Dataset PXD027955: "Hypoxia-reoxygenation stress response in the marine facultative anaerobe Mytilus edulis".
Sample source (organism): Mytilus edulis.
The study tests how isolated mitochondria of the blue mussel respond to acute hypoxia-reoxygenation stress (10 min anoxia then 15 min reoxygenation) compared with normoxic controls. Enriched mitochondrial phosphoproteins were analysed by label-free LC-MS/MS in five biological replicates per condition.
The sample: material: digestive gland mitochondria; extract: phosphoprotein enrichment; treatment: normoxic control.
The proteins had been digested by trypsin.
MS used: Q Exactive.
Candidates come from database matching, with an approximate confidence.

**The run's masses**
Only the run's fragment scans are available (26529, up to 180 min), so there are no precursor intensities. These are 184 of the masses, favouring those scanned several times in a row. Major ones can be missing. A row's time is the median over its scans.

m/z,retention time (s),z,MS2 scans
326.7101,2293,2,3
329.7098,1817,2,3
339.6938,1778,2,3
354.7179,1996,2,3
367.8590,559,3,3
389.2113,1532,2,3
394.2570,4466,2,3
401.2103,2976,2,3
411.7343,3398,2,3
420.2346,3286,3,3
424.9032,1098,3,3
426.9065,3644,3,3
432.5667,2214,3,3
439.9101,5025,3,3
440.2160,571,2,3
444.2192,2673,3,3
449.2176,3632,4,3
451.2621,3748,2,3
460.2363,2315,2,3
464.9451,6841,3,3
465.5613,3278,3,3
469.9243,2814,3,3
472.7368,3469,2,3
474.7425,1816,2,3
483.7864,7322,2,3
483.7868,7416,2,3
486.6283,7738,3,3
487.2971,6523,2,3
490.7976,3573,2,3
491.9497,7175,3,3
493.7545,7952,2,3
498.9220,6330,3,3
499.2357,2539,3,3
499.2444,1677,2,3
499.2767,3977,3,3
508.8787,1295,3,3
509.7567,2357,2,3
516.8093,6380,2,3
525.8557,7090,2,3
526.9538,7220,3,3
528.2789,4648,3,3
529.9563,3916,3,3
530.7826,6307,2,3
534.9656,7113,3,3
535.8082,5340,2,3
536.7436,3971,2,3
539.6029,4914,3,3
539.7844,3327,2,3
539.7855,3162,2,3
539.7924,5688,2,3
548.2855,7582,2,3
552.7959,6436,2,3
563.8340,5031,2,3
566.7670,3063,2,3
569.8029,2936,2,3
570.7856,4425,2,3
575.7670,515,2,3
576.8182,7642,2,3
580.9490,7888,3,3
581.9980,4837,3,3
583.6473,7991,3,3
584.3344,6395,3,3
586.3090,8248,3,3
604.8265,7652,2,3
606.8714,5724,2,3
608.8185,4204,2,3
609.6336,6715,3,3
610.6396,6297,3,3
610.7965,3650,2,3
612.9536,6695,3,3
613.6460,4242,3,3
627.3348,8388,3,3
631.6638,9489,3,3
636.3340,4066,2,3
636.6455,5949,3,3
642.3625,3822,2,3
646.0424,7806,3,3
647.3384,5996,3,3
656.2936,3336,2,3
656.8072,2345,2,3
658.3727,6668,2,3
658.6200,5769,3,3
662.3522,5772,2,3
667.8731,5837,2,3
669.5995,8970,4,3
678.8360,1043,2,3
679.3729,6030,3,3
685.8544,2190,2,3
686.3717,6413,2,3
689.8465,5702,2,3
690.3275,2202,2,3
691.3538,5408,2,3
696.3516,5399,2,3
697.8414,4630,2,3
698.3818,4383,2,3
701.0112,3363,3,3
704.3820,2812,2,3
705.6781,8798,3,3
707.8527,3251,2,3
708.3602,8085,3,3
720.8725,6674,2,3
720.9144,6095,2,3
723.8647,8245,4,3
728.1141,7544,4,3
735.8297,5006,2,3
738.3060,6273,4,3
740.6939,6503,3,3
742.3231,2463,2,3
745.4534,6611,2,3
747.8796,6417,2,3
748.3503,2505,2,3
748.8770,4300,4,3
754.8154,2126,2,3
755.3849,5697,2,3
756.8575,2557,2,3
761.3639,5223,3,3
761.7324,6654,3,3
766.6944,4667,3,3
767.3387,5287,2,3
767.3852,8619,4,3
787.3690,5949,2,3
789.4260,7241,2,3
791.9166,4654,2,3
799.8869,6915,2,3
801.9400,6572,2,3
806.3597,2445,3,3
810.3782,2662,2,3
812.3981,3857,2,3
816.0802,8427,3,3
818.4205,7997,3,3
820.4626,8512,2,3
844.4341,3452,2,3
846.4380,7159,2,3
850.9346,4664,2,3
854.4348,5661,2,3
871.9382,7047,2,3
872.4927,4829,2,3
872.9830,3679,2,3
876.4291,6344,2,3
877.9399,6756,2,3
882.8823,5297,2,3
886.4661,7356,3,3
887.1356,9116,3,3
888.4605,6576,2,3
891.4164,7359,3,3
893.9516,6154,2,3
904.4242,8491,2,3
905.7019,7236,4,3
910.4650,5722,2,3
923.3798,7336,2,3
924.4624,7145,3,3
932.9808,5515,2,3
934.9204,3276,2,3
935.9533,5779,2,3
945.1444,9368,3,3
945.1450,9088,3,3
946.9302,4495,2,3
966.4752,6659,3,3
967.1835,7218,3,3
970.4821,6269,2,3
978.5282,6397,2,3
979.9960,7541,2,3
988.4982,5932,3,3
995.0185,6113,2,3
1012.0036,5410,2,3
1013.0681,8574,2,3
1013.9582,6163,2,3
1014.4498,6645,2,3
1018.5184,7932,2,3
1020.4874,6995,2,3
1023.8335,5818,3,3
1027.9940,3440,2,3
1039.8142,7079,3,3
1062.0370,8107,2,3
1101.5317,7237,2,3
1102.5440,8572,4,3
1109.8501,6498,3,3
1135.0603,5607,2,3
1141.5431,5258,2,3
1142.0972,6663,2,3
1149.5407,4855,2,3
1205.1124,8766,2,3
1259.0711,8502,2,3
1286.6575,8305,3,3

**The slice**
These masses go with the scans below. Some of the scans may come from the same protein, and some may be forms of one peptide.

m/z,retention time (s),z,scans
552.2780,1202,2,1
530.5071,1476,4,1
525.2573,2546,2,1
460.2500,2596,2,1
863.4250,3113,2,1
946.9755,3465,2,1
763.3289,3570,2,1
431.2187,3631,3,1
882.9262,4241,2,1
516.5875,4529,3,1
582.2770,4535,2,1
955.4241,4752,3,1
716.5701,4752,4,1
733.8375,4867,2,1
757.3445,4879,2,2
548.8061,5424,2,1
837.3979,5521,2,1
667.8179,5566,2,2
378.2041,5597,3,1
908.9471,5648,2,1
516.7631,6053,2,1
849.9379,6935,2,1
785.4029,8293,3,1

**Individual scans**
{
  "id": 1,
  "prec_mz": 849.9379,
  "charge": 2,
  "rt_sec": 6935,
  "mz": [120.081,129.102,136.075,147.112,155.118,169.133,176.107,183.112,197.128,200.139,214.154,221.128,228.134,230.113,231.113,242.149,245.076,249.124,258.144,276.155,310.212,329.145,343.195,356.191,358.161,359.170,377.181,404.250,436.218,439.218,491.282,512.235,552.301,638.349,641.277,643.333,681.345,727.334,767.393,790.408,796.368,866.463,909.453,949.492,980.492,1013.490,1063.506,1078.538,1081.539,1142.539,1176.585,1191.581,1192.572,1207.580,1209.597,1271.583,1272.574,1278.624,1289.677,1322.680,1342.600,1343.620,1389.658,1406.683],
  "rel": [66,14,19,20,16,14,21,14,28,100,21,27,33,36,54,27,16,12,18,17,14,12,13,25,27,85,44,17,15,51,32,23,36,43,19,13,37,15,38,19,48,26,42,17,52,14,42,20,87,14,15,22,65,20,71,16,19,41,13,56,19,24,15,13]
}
Likeliest peptide: FTQIQTALDELYEK (confidence 90%)
Peak assignments:
y9	1081.539
b3-18	359.170
y10	1209.597
F immonium	120.081
y10-17	1192.572
y11	1322.680
b2-18	231.113
y8	980.492
y3	439.218
y6	796.368
b3	377.181
y7	909.453
y13-18^2	767.393
y5	681.345
y4	552.301
internal-TQ	230.113
internal-QI	242.149
internal-LDE	358.161
a2	221.128
y10-18	1191.581
internal-QI-28	214.154
y1	147.112
b7	790.408
Y immonium	136.075
y2-18	258.144
y2	276.155
internal-DE	245.076
y1-18	129.102
b12-17	1406.683
internal-TQI	343.195
b2	249.124
Looks chimeric with: NIQAEEM[Oxidation]VEFSSGLK, charge 2, m/z 849.40; its peaks: b2 228.134, b3 356.191, y4 404.250, y5 491.282, y6 638.349, y8 866.463, y9 1013.490, y10 1142.539, y11 1271.583

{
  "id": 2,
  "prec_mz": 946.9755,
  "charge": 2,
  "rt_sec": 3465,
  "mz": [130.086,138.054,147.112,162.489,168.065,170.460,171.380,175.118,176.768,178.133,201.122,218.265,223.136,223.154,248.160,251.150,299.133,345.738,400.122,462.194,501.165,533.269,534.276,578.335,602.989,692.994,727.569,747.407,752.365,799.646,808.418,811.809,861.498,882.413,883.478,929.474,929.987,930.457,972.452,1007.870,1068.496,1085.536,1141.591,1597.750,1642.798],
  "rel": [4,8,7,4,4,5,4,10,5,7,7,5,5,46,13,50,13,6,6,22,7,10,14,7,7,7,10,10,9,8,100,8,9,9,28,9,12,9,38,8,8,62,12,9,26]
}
Likeliest peptide: HLTSGQQGYIPSNYVTK (confidence 90%)
Peak assignments:
y7	808.418
b10	1085.536
b2	251.150
a2	223.154
b9	972.452
y15	1642.798
internal-PSNY	462.194
y2	248.160
internal-PSN	299.133
y10	1141.591
b7	752.365
b10-17	1068.496
internal-VT	201.122
y1	147.112
y1-17	130.086

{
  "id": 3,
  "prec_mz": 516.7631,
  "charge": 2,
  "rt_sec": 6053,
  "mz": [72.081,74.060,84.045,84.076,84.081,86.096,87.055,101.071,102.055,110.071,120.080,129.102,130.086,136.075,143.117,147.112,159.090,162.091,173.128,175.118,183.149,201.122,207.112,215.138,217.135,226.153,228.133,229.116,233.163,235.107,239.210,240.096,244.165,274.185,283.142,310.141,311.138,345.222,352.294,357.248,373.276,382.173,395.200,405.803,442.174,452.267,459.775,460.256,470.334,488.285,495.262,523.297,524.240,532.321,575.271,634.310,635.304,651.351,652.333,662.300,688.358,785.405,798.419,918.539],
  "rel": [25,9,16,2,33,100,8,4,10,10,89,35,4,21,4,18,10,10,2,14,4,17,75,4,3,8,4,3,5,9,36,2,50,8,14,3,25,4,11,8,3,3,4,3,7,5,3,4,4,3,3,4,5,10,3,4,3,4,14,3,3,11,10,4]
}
Likeliest peptide: KSEDDTIPK (confidence 50%) / WDTC[Carbamidomethyl]IIPK (confidence 15%)
Peak assignments for the first candidate:
L/I immonium	86.096
y2	244.165
y1-18	129.102
K-17 immonium	84.081
y1	147.112
E-18 immonium	84.045
E immonium	102.055
T immonium	74.060
y3	357.248
y2-18	226.153
y1-17	130.086
y6	688.358

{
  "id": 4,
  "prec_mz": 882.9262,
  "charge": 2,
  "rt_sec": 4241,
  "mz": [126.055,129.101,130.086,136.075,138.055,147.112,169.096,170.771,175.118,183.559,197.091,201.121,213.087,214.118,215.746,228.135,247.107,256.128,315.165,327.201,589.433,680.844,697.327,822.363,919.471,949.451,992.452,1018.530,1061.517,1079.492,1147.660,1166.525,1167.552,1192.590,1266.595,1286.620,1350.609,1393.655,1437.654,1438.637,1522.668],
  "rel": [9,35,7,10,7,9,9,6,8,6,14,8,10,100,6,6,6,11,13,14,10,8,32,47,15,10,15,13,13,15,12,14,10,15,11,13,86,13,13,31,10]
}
Likeliest peptide: VNISPSSSGLGPDQYDK as its M+1 isotope (confidence 99%)
Peak assignments:
b2	214.118
y13	1350.609
y7	822.363
y1-18	129.101
y10	1079.492
y9	992.452
b3	327.201
b2-17	197.091
y11	1166.525
internal-NIS	315.165
y14	1437.654
internal-PD	213.087
Y immonium	136.075
y1	147.112
internal-IS	201.121
y1-17	130.086

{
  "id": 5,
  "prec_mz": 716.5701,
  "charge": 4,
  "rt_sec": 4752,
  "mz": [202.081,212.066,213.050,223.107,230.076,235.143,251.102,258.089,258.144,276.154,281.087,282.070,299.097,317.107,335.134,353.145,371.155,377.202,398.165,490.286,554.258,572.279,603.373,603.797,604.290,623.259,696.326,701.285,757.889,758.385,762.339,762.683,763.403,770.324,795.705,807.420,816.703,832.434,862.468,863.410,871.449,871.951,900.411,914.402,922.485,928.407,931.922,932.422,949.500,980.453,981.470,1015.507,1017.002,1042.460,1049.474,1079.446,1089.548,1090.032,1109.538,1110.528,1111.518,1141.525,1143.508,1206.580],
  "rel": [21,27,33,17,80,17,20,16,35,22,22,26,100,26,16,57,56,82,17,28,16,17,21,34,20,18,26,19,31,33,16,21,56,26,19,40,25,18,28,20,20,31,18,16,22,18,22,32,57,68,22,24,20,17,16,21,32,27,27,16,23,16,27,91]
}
Likeliest peptide: DNSVYSTSFHDKEM[Oxidation]PC[Carbamidomethyl]SVC[Carbamidomethyl]LITEK (confidence 99%)
Peak assignments:
b3-18	299.097
y10	1206.580
y3	377.202
b2	230.076
y8	949.500
y6	763.403
y2-18	258.144
y10^2	603.797
b2-17	213.050
y15^2 13C	932.422
y4	490.286
y7	862.468
y9	1109.538
b2-18	212.066
b3	317.107
y20^3	816.703
y15^2	931.922
y2	276.154
a2	202.081
y5	603.373
internal-YS	251.102
y14^2	863.410
b4-18	398.165
internal-YS-28	223.107
y19^3	762.339
internal-PC[Carbamidomethyl]	258.089

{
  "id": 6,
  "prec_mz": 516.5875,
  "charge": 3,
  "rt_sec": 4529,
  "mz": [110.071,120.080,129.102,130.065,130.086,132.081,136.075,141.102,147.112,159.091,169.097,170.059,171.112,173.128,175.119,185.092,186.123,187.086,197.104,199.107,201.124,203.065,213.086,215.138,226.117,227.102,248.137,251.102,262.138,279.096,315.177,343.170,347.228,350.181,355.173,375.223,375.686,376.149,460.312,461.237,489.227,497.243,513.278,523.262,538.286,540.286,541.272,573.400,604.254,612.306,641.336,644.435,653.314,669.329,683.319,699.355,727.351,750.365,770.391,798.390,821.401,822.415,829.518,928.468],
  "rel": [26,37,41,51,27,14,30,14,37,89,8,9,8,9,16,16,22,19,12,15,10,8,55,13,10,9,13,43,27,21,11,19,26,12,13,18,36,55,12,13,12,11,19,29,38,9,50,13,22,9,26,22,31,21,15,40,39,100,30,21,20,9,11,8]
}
Likeliest peptide: GREPTWAPDYLDK (confidence 99%)
Peak assignments:
y6	750.365
W immonium	159.091
internal-PD	213.086
internal-PDY	376.149
b5	541.272
internal-DY-28	251.102
y1-18	129.102
a6	699.355
b6	727.351
y4	538.286
y1	147.112
y6^2	375.686
y5	653.314
Y immonium	136.075
a7	770.391
b5-18	523.262
y2	262.138
y1-17	130.086
internal-DY	279.096
b7	798.390
y7	821.401
a5	513.278
b3	343.170
y3	375.223
internal-PD-28	185.092
internal-PT	199.107
internal-AP-28	141.102
b6-18^2	355.173
b2-17	197.104
a3	315.177
internal-EP	227.102
internal-AP	169.097
internal-PT-28	171.112

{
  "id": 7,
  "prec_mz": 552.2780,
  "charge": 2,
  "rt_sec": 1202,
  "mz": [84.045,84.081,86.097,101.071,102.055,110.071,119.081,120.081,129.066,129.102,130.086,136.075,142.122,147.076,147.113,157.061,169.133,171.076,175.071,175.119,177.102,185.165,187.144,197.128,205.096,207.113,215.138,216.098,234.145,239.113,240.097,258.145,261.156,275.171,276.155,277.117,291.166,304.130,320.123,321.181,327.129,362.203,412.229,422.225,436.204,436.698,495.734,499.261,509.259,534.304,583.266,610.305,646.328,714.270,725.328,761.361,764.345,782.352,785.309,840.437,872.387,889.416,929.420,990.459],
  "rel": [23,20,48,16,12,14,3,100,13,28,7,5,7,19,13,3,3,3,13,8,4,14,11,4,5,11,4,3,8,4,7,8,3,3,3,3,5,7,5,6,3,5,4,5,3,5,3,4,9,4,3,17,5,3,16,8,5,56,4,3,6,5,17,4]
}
Likeliest peptide: LTQDFHTNK (confidence 99%)
Peak assignments:
F immonium	120.081
L/I immonium	86.097
y1-18	129.102
Q-17 immonium	84.045
K-17 immonium	84.081
b6-17	725.328
Q immonium	101.071
H immonium	110.071
y1	147.113
a2	187.144
y6	761.361
y1-17	130.086
y7-17	872.387
y7	889.416
y5	646.328
y7-17^2	436.698
y3	362.203
y8	990.459
b2-18	197.128
internal-HT	239.113
y4	499.261
b2	215.138
y7-18^2	436.204
y8^2	495.734
y2	261.156
internal-TN	216.098
Looks chimeric with: SSFGDTSTSSK, charge 2, m/z 552.25; its peaks: b2 175.071, y2 234.145, y4 422.225, y5 509.259, y6 610.305, y8 782.352, y9 929.420

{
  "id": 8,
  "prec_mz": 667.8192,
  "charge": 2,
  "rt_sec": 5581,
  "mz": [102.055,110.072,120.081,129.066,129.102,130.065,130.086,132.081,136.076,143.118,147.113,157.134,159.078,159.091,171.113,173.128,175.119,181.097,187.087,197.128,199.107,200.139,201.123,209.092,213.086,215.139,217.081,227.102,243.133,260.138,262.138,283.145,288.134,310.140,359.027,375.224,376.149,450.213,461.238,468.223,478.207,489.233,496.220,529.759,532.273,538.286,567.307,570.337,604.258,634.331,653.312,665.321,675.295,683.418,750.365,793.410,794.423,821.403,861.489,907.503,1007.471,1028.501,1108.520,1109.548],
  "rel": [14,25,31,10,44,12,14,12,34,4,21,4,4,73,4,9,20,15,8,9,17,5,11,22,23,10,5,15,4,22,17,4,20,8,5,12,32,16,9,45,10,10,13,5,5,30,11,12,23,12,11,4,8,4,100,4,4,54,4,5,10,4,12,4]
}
Compared with scan 6, this peptide measures about 213.12 Da lighter. Shared peaks include scan 6's y1, y2, y3, y4, y5, y6 and y7.
Likeliest peptide: EPTWAPDYLDK (confidence 99%)
Peak assignments:
y6	750.365
W immonium	159.091
y7	821.403
y1-18	129.102
Y immonium	136.076
internal-PDY	376.149
y4	538.286
internal-PDYLD	604.258
internal-PD	213.086
b2-18	209.092
internal-TW-28	260.138
y1	147.113
internal-TW	288.134
y2	262.138
a2	199.107
b2	227.102
a1	102.055
y1-17	130.086
b4-18	496.220
y3	375.224
y9	1108.520
y5	653.312
y8	1007.471
internal-PDYL	489.233
b3-18	310.140

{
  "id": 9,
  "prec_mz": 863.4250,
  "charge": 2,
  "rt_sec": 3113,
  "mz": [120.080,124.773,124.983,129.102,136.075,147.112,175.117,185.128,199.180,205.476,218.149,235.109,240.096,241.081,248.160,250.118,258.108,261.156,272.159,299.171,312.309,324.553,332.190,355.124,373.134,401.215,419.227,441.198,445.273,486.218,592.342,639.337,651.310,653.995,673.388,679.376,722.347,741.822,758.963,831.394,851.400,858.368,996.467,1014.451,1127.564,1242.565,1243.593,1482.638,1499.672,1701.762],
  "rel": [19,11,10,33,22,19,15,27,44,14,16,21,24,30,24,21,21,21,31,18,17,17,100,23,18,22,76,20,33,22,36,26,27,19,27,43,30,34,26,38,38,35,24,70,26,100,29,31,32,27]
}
Likeliest peptide: LIQEDIYEAHEHTK (confidence 99%)
Peak assignments:
y10	1242.565
y8	1014.451
a2	199.180
y7	851.400
y12-17^2	741.822
y1-18	129.102
y12	1499.672
y12-17	1482.638
y6	722.347
y5	651.310
y9	1127.564
y8-18	996.467
y2	248.160
internal-QED-18	355.124
internal-IQED	486.218
Y immonium	136.075
y1	147.112
internal-QED	373.134

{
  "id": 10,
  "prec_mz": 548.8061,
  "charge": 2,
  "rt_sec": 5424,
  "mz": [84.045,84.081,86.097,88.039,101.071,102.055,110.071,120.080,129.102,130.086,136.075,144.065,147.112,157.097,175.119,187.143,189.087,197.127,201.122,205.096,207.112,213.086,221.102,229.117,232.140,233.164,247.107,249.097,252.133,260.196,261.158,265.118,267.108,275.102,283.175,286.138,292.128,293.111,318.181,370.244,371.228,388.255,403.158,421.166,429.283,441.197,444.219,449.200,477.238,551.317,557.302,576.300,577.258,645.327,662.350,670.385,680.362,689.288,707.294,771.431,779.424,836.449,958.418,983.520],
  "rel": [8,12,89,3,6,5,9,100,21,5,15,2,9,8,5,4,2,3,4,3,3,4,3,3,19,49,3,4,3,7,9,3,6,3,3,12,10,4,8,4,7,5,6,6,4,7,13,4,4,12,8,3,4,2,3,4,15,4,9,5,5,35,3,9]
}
Likeliest peptide: IFGVEYQIK (confidence 99%)
Peak assignments:
F immonium	120.080
L/I immonium	86.097
a2	233.164
y7	836.449
y1-18	129.102
Y immonium	136.075
y5	680.362
internal-GVE	286.138
K-17 immonium	84.081
y4	551.317
internal-YQ	292.128
y8	983.520
y1	147.112
b2	261.158
b3	318.181
internal-GV	157.097
E-18 immonium	84.045
y2	260.196
y3-17	371.228
Q immonium	101.071
E immonium	102.055
y6	779.424
y3	388.255
y1-17	130.086
y3-18	370.244
internal-GVEY	449.200
internal-VE-28	201.122
internal-EY	293.111
internal-VE	229.117
internal-EY-18	275.102
internal-FG	205.096
y5-18	662.350
internal-EY-28	265.118

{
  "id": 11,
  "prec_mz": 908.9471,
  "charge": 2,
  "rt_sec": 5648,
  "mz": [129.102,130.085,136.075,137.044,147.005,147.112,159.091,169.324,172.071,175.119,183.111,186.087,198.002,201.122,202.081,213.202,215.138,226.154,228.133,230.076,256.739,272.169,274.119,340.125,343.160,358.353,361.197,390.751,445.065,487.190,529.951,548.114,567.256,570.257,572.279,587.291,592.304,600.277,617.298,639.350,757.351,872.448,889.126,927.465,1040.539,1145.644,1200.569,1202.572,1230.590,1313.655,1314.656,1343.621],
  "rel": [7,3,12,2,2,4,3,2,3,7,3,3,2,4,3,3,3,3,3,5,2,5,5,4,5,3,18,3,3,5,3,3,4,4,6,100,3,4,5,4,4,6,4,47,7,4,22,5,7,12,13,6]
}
Likeliest peptide: GGGANFLC[Carbamidomethyl]LPKDPEWR (confidence 99%)
Peak assignments:
y4	587.291
y7	927.465
y9	1200.569
y2	361.197
y10 13C	1314.656
y10	1313.655
y8	1040.539
b12	1230.590
y1	175.119
internal-LC[Carbamidomethyl]	274.119
b6-17	487.190
b7	617.298
y4-17	570.257
b7-17	600.277
b5-17	340.125
internal-PK	226.154
W immonium	159.091
b3	172.071
internal-AN	186.087

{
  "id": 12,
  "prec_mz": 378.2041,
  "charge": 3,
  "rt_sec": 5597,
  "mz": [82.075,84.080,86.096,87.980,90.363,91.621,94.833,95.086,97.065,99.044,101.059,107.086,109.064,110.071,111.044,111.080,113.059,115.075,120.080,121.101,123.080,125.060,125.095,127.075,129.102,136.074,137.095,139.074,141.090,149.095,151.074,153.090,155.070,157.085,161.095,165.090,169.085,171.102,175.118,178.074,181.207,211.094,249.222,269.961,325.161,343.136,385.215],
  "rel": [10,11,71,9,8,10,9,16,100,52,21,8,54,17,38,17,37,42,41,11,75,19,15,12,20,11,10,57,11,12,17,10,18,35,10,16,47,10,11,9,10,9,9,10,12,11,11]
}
Likeliest peptide: no peptide assigned

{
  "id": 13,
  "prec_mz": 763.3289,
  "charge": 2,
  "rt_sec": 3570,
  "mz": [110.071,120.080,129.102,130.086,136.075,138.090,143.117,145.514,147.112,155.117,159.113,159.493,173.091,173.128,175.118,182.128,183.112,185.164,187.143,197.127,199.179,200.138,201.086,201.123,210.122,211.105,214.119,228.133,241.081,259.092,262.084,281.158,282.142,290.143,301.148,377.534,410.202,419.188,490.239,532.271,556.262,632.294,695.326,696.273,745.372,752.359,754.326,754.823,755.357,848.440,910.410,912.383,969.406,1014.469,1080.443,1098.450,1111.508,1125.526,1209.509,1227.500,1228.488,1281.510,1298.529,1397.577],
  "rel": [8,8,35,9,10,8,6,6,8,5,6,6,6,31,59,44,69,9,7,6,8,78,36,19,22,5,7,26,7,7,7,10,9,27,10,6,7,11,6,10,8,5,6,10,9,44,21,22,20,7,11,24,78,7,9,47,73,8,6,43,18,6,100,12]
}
Likeliest peptide: QVAEEGC[Carbamidomethyl]GYLEDR (confidence 99%)
Peak assignments:
y11	1298.529
y8	969.406
a2	200.138
y1	175.118
y9	1098.450
y6	752.359
y10	1227.500
internal-AE	201.086
y2	290.143
b2	228.133
y7	912.383
b2-18	210.122
p-17^2	754.823
p-18^2	754.326
y12	1397.577
y3	419.188
y4	532.271
b3-18	281.158
Y immonium	136.075
y9-18	1080.443
b3-17	282.142
b4-18	410.202
internal-EE	259.092
internal-EE-18	241.081
internal-AE-28	173.091
y5	695.326
y11-17	1281.510
b2-17	211.105

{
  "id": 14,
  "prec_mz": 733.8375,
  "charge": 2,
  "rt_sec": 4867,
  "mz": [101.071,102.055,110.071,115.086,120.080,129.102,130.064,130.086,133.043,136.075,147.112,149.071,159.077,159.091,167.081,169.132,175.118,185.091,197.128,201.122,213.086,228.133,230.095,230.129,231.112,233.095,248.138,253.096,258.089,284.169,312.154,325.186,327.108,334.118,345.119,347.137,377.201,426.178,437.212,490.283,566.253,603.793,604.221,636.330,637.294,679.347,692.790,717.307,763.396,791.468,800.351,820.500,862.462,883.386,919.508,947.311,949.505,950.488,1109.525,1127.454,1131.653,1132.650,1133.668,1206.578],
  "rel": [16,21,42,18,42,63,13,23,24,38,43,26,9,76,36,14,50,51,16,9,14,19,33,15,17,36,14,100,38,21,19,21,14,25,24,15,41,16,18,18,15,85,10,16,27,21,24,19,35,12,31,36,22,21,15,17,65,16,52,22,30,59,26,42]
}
Compared with scan 5, the neutral mass is about 1396.59 Da lighter. Shared peaks include scan 5's y3, y4, y6, y7, y8, y9, y10 and y10^2.
Likeliest peptide: EMPC[Carbamidomethyl]SVC[Carbamidomethyl]LITEK (confidence 99%)
Peak assignments:
y10^2	603.793
y8	949.505
y1-18	129.102
y9	1109.525
y1	147.112
y10	1206.578
y3	377.201
a2	233.095
y6	763.396
internal-PC[Carbamidomethyl]S	345.119
C(cam) immonium	133.043
y1-17	130.086
y7	862.462
a1	102.055
internal-PC[Carbamidomethyl]SVC[Carbamidomethyl]L	717.307
y4	490.283
internal-C[Carbamidomethyl]SV	347.137
internal-PC[Carbamidomethyl]S-18	327.108
internal-PC[Carbamidomethyl]SVC[Carbamidomethyl]	604.221

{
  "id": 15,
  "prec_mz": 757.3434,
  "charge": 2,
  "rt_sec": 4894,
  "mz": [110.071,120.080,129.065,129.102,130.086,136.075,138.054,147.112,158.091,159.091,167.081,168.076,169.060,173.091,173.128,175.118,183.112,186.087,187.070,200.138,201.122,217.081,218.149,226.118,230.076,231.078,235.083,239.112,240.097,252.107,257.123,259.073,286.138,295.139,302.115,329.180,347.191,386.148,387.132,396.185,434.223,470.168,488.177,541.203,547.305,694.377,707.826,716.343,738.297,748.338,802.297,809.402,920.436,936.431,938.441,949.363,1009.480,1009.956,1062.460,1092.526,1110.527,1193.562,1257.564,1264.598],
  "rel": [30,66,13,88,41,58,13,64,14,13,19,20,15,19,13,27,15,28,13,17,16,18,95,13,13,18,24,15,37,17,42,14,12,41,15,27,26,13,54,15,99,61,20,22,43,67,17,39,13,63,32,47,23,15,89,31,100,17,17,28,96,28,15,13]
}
Likeliest peptide: QGAM[Oxidation]TAEDFLSEAK (confidence 99%)
Peak assignments:
y9	1009.480
y4	434.223
y10	1110.527
y2	218.149
y8	938.441
y1-18	129.102
y6	694.377
F immonium	120.080
y1	147.112
p-18^2	748.338
b4-17	387.132
y7	809.402
y5	547.305
b3	257.123
y1-17	130.086
b3-17	240.097
b8-18	802.297
b9-18	949.363
y11-64	1193.562
b2	186.087
y10-18	1092.526
y3-18	329.180
y3	347.191
y8-18	920.436
b5-17	488.177
b2-18	168.076
internal-TA	173.091
internal-SE	217.081
y2-18	200.138
b10-18	1062.460
y2-17	201.122
b2-17	169.060
y11	1257.564
b3-18	239.112
a2	158.091
b4-18	386.148
internal-GA	129.065
y12-64	1264.598

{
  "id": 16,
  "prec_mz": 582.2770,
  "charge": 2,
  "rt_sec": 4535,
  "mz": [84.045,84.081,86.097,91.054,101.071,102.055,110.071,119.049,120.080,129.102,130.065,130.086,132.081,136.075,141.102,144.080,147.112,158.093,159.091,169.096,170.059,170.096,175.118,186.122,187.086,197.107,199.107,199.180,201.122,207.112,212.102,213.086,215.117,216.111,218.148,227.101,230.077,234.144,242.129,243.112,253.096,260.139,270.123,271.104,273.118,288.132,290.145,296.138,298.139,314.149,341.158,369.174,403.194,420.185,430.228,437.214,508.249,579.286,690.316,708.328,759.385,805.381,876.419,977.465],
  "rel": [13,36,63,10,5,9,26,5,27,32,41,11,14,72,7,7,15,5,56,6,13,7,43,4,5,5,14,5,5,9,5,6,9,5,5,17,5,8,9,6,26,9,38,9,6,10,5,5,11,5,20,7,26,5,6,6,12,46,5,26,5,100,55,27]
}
Likeliest peptide: WTAPEAAFDR (confidence 99%)
Peak assignments:
y7	805.381
W immonium	159.091
y8	876.419
y5	579.286
y1	175.118
b2-18	270.123
y9	977.465
F immonium	120.080
y7^2	403.194
y6	708.328
b3-18	341.158
internal-PE	227.101
internal-PE-28	199.107
E-18 immonium	84.045
y4	508.249
internal-APE	298.139
b2	288.132
a2	260.139
E immonium	102.055
internal-AP-28	141.102
internal-APEA	369.174
y3	437.214
y2-17	273.118
internal-AP	169.096
y2	290.145
y1-17	158.093
y6-18	690.316
y3-17	420.185

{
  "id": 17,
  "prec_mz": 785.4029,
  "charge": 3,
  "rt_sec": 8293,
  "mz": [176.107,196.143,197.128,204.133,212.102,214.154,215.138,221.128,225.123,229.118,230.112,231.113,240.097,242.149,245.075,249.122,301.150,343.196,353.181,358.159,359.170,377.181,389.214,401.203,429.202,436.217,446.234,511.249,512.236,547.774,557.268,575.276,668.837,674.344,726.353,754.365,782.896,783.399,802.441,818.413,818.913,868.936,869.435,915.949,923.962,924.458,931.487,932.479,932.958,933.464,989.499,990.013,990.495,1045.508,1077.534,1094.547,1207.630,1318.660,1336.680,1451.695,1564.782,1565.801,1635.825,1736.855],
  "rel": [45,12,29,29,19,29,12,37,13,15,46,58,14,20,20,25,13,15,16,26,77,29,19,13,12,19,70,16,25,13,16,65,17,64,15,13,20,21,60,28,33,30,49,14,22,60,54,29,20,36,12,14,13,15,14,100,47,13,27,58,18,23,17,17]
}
Relative to scan 1, the neutral mass is about 655.33 Da heavier. Recurring here: that scan's b2 and b3. Moved by the same mass: scan 1's y1 to 802.441 (y8 here), y2 to 931.487 (y9 here), y3 to 1094.547 (y10 here), y4 to 1207.630 (y11 here), y5 to 1336.680 (y12 here).
Likeliest peptide: FTQIQTALDELYEKVEGGQGK (confidence 99%)
Peak assignments:
y10	1094.547
b3-18	359.170
y5	446.234
y6	575.276
y7	674.344
y17-17^2	924.458
y8	802.441
b2-18	231.113
y13	1451.695
y9	931.487
y16^2 13C	869.435
y11	1207.630
internal-TQ	230.112
a2	221.128
y17^2 13C	933.464
y15^2 13C	818.913
y16^2	868.936
y2	204.133
b3	377.181
internal-QI-28	214.154
y15^2	818.413
y12	1336.680
internal-LDE	358.159
b2	249.122
y17-18^2	923.962
y14^2 13C	783.399
internal-QI	242.149
y17^2	932.958
internal-DE	245.075
y14^2	782.896
y4	389.214
internal-TQ-18	212.102
y14	1564.782
y16	1736.855
y15	1635.825
y12^2	668.837
y6-18	557.268
internal-TQI	343.196
y13^2	726.353
internal-LD	229.118
internal-QTA	301.150
internal-TALD	401.203
y12-18	1318.660
y10^2	547.774
y18^2	989.499

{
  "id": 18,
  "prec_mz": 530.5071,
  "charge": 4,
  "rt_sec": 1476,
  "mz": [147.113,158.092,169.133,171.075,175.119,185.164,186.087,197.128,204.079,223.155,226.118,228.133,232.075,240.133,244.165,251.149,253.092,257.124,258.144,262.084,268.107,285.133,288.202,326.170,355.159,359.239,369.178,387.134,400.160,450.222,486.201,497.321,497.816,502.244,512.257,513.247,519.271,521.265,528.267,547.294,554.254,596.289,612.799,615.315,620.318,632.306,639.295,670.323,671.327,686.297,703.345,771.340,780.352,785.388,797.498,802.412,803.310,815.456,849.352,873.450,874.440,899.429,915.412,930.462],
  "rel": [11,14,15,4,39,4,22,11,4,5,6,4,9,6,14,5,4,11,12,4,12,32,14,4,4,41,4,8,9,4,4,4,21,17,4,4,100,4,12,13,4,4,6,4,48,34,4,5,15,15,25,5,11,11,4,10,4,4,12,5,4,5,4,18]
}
Likeliest peptide: FHDKENKPVENC[Carbamidomethyl]TC[Carbamidomethyl]ALR as its M+1 isotope (confidence 85%)
Peak assignments:
y4	519.271
y5	620.318
y3	359.239
y1	175.119
b2	285.133
y4-17	502.244
internal-PV-28	169.133
y1-17	158.092
y2	288.202
internal-KE	258.144
y6	780.352
internal-PV	197.128
internal-C[Carbamidomethyl]A	232.075
b3	400.160
b10^2	612.799
internal-KE-18	240.133
b7	899.429
b6	771.340
internal-C[Carbamidomethyl]A-28	204.079
internal-PVE	326.170
internal-C[Carbamidomethyl]T	262.084
internal-HD	253.092
b5-18	639.295
b7^2	450.222

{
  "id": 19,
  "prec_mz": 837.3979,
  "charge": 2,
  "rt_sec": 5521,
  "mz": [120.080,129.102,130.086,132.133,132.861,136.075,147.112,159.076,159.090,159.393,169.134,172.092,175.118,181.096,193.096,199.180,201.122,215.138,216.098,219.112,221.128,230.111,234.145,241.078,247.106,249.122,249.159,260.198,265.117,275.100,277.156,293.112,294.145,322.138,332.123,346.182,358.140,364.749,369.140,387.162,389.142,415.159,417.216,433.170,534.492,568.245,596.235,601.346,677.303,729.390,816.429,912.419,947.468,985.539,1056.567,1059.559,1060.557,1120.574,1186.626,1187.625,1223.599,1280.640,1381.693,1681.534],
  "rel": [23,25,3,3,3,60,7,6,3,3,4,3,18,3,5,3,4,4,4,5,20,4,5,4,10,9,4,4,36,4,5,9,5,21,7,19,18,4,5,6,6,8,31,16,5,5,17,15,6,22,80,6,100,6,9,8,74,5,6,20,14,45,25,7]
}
Likeliest peptide: EYTGYLMSQAIAGNR (confidence 99%)
Peak assignments:
y9	947.468
y8	816.429
y10	1060.557
Y immonium	136.075
y12	1280.640
a2	265.117
y4	417.216
y13	1381.693
y7	729.390
internal-YTG	322.138
y3	346.182
y1	175.118
b5-18	596.235
b4-18	433.170
y6	601.346
y11	1223.599
b2	293.112
internal-TG	159.076
internal-YL	277.156
b2-18	275.100
internal-YL-28	249.159
internal-SQ	216.098

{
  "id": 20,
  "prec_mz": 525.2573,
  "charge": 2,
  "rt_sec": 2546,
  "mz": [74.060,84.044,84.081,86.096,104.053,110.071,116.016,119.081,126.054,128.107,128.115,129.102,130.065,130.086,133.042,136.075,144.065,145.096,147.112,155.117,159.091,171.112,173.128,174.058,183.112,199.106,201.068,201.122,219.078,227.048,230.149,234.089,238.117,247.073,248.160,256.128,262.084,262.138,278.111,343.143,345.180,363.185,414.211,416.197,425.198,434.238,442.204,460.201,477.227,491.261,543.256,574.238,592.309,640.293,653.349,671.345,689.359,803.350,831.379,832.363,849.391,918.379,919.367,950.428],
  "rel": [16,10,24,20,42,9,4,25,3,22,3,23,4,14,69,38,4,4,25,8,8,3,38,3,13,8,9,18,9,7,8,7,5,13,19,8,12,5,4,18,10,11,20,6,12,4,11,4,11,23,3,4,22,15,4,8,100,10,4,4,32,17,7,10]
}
Likeliest peptide: VTC[Carbamidomethyl]PTGWTK (confidence 99%)
Peak assignments:
y6	689.359
C(cam) immonium	133.042
a2	173.128
y7	849.391
y1	147.112
K-17 immonium	84.081
y4	491.261
y1-18	129.102
y5	592.309
y2	248.160
b2	201.122
b3-18	343.143
T immonium	74.060
y1-17	130.086
b2-18	183.112
internal-TC[Carbamidomethyl]	262.084
y7^2	425.198
internal-PTGW	442.204
y8	950.428
y6^2	345.180
y2-18	230.149
internal-PT	199.106
W immonium	159.091
internal-PTG	256.128
y6-18	671.345
internal-TC[Carbamidomethyl]-28	234.089
y7-18^2	416.197
internal-PTG-18	238.117
y7-17	832.363
y3	434.238
y7-18	831.379
internal-PT-28	171.112
internal-PTGWT	543.256
Looks chimeric with: MDYYNTDK, charge 2, m/z 525.22; its peaks: b2 247.073, y2 262.138, y3 363.185, y4 477.227, y5 640.293, y6 803.350, y7 918.379

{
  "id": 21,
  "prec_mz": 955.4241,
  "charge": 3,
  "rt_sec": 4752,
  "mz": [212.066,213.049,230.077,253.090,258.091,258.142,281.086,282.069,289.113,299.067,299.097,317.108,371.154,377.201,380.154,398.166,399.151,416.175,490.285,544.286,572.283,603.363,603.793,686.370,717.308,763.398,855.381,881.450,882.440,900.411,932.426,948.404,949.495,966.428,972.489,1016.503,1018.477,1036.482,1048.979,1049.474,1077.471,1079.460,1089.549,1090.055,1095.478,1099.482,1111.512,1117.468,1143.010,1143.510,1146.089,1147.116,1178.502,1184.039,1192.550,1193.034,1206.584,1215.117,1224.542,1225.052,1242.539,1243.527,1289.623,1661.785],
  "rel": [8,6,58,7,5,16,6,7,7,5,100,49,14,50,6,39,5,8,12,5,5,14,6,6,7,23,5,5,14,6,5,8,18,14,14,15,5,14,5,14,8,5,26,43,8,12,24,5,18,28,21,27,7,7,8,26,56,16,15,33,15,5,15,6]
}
Likeliest peptide: DNSVYSTSFHDKEM[Oxidation]PC[Carbamidomethyl]SVC[Carbamidomethyl]LITEK as its M+1 isotope (confidence 98%)
Peak assignments:
b3-18	299.097
b2	230.077
y10	1206.584
y3	377.201
b3	317.108
b4-18	398.166
y20^2 13C	1225.052
y19^2 13C	1143.510
y6	763.398
y19^2	1143.010
y8	949.495
y2-18	258.142
y11-64	1289.623
y20^2	1224.542
y17^2 13C	1049.474
y5	603.363
y4	490.285
b2-18	212.066
b4	416.175
y20-64^2	1192.550
a3	289.113
internal-HD	253.090
y14-64	1661.785
y10^2	603.793
b2-17	213.049
internal-PC[Carbamidomethyl]	258.091
b4-17	399.151
y17^2	1048.979

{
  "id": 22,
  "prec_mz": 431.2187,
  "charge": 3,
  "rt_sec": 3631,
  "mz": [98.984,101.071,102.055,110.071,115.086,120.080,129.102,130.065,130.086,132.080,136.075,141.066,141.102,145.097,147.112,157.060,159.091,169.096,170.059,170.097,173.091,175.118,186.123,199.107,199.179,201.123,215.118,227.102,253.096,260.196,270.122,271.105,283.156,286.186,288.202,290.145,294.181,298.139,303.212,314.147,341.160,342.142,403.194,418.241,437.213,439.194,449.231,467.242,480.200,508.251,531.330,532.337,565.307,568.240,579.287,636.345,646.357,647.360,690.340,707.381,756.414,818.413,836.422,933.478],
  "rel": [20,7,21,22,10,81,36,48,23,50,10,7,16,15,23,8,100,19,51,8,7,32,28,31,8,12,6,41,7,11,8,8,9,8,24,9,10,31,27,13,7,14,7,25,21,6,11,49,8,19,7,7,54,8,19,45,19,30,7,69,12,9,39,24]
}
Against scan 16, the neutral mass is about 128.09 Da heavier. Shifted by that mass: that scan's y1 to 303.212 (y2 here), y2 to 418.241 (y3 here), y3 to 565.307 (y4 here), y4 to 636.345 (y5 here), y5 to 707.381 (y6 here).
Likeliest peptide: WTAPEAAFDRK (confidence 99%)
Peak assignments:
W immonium	159.091
F immonium	120.080
y6	707.381
y4	565.307
y8^2	467.242
y5	636.345
internal-PE	227.102
y7	836.422
y1-18	129.102
internal-PE-28	199.107
internal-APE	298.139
y2	303.212
y3	418.241
y8	933.478
y1	147.112
y1-17	130.086
E immonium	102.055
internal-AP	169.096
internal-AP-28	141.102
internal-TA-28	145.097
y4^2	283.156
y7-18	818.413
b2-18	270.122
y2-17	286.186
internal-TA	173.091
b3-18	341.160

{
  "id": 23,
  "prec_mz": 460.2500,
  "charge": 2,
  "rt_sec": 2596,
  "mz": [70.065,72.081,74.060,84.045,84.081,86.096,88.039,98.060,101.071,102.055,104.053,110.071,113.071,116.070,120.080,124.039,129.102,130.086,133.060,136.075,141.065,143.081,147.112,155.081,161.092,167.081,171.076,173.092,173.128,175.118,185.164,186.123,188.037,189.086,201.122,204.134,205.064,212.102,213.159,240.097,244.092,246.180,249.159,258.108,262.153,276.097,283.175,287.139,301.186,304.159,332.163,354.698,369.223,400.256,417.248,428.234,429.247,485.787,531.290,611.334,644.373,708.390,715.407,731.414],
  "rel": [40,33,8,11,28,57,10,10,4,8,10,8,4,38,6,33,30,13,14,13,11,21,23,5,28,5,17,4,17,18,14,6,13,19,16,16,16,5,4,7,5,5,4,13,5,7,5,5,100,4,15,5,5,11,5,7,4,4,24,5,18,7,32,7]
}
Likeliest peptide: STSLMVPGK (confidence 99%)
Peak assignments:
y3	301.186
L/I immonium	86.096
P immonium	70.065
V immonium	72.081
y1-18	129.102
K-17 immonium	84.081
a2	161.092
y5	531.290
y1	147.112
b2	189.086
y6	644.373
internal-SL-28	173.128
b2-18	171.076
internal-SL	201.122
y2	204.134
internal-SLM	332.163
y1-17	130.086
b3-18	258.108
y4	400.256
M immonium	104.053
T immonium	74.060
y7	731.414
y2-18	186.123
y3-18	283.175
internal-PG	155.081

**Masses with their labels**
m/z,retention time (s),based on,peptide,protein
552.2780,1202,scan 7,LTQDFHTNK,Small ribosomal subunit protein eS17 (A0A8S3QLB0)
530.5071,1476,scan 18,FHDKENKPVENC[Carbamidomethyl]TC[Carbamidomethyl]ALR as its M+1 isotope,CTNND2 (A0A8S3VNP9)
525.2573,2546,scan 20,VTC[Carbamidomethyl]PTGWTK,Short-chain collagen C4 (A0A8S3R8F5)
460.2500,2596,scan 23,STSLMVPGK,Short-chain collagen C4 (A0A8S3R8F5)
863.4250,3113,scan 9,LIQEDIYEAHEHTK,Tyrosine-protein kinase (A0A8S3U615)
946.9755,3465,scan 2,HLTSGQQGYIPSNYVTK,Tyrosine-protein kinase (A0A8S3U615)
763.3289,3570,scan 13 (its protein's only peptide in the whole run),QVAEEGC[Carbamidomethyl]GYLEDR,Glutamine synthetase (A0A8S3UFI2) (rests on one peptide)
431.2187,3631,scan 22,WTAPEAAFDRK,Tyrosine-protein kinase (A0A8S3U615)
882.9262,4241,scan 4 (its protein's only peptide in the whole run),VNISPSSSGLGPDQYDK as its M+1 isotope,Mitogen-activated protein kinase kinase kinase kinase (A0A8S3TZE4) (rests on one peptide)
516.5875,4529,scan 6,GREPTWAPDYLDK,Short-chain collagen C4 (A0A8S3R8F5)
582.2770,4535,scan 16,WTAPEAAFDR,Tyrosine-protein kinase (A0A8S3U615)
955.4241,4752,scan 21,DNSVYSTSFHDKEM[Oxidation]PC[Carbamidomethyl]SVC[Carbamidomethyl]LITEK as its M+1 isotope,Short-chain collagen C4 (A0A8S3R8F5)
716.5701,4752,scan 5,DNSVYSTSFHDKEM[Oxidation]PC[Carbamidomethyl]SVC[Carbamidomethyl]LITEK,Short-chain collagen C4 (A0A8S3R8F5)
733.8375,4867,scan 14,EMPC[Carbamidomethyl]SVC[Carbamidomethyl]LITEK,Short-chain collagen C4 (A0A8S3R8F5)
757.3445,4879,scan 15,QGAM[Oxidation]TAEDFLSEAK,Tyrosine-protein kinase (A0A8S3U615)
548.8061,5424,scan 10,IFGVEYQIK,a variant or close relative of Short-chain collagen C4 (A0A8S3R8F5)
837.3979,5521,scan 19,EYTGYLMSQAIAGNR,Short-chain collagen C4 (A0A8S3R8F5)
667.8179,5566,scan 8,EPTWAPDYLDK,Short-chain collagen C4 (A0A8S3R8F5)
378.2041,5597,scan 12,unlabelled,-
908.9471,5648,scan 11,GGGANFLC[Carbamidomethyl]LPKDPEWR,Short-chain collagen C4 (A0A8S3R8F5)
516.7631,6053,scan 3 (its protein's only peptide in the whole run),KSEDDTIPK (only a guess),"DZIP3-like HEPN domain-containing protein (A0A8S3VFL9), if the peptide is right (rests on one peptide)"
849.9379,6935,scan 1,FTQIQTALDELYEK,Short-chain collagen C4 (A0A8S3R8F5)
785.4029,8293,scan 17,FTQIQTALDELYEKVEGGQGK,Short-chain collagen C4 (A0A8S3R8F5)

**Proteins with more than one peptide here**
- Scans 1, 5, 6, 8, 10, 11, 14, 17, 19, 20, 21 and 23: 11 peptides of Short-chain collagen C4 (MEDL_18867, A0A8S3R8F5) or of its close relatives.
- Scans 2, 9, 15, 16 and 22: 5 peptides of Tyrosine-protein kinase (MEDL_53516, A0A8S3U615). These scans cover residues 97-113, 270-283, 382-395 and 400-410 of its 621 residues.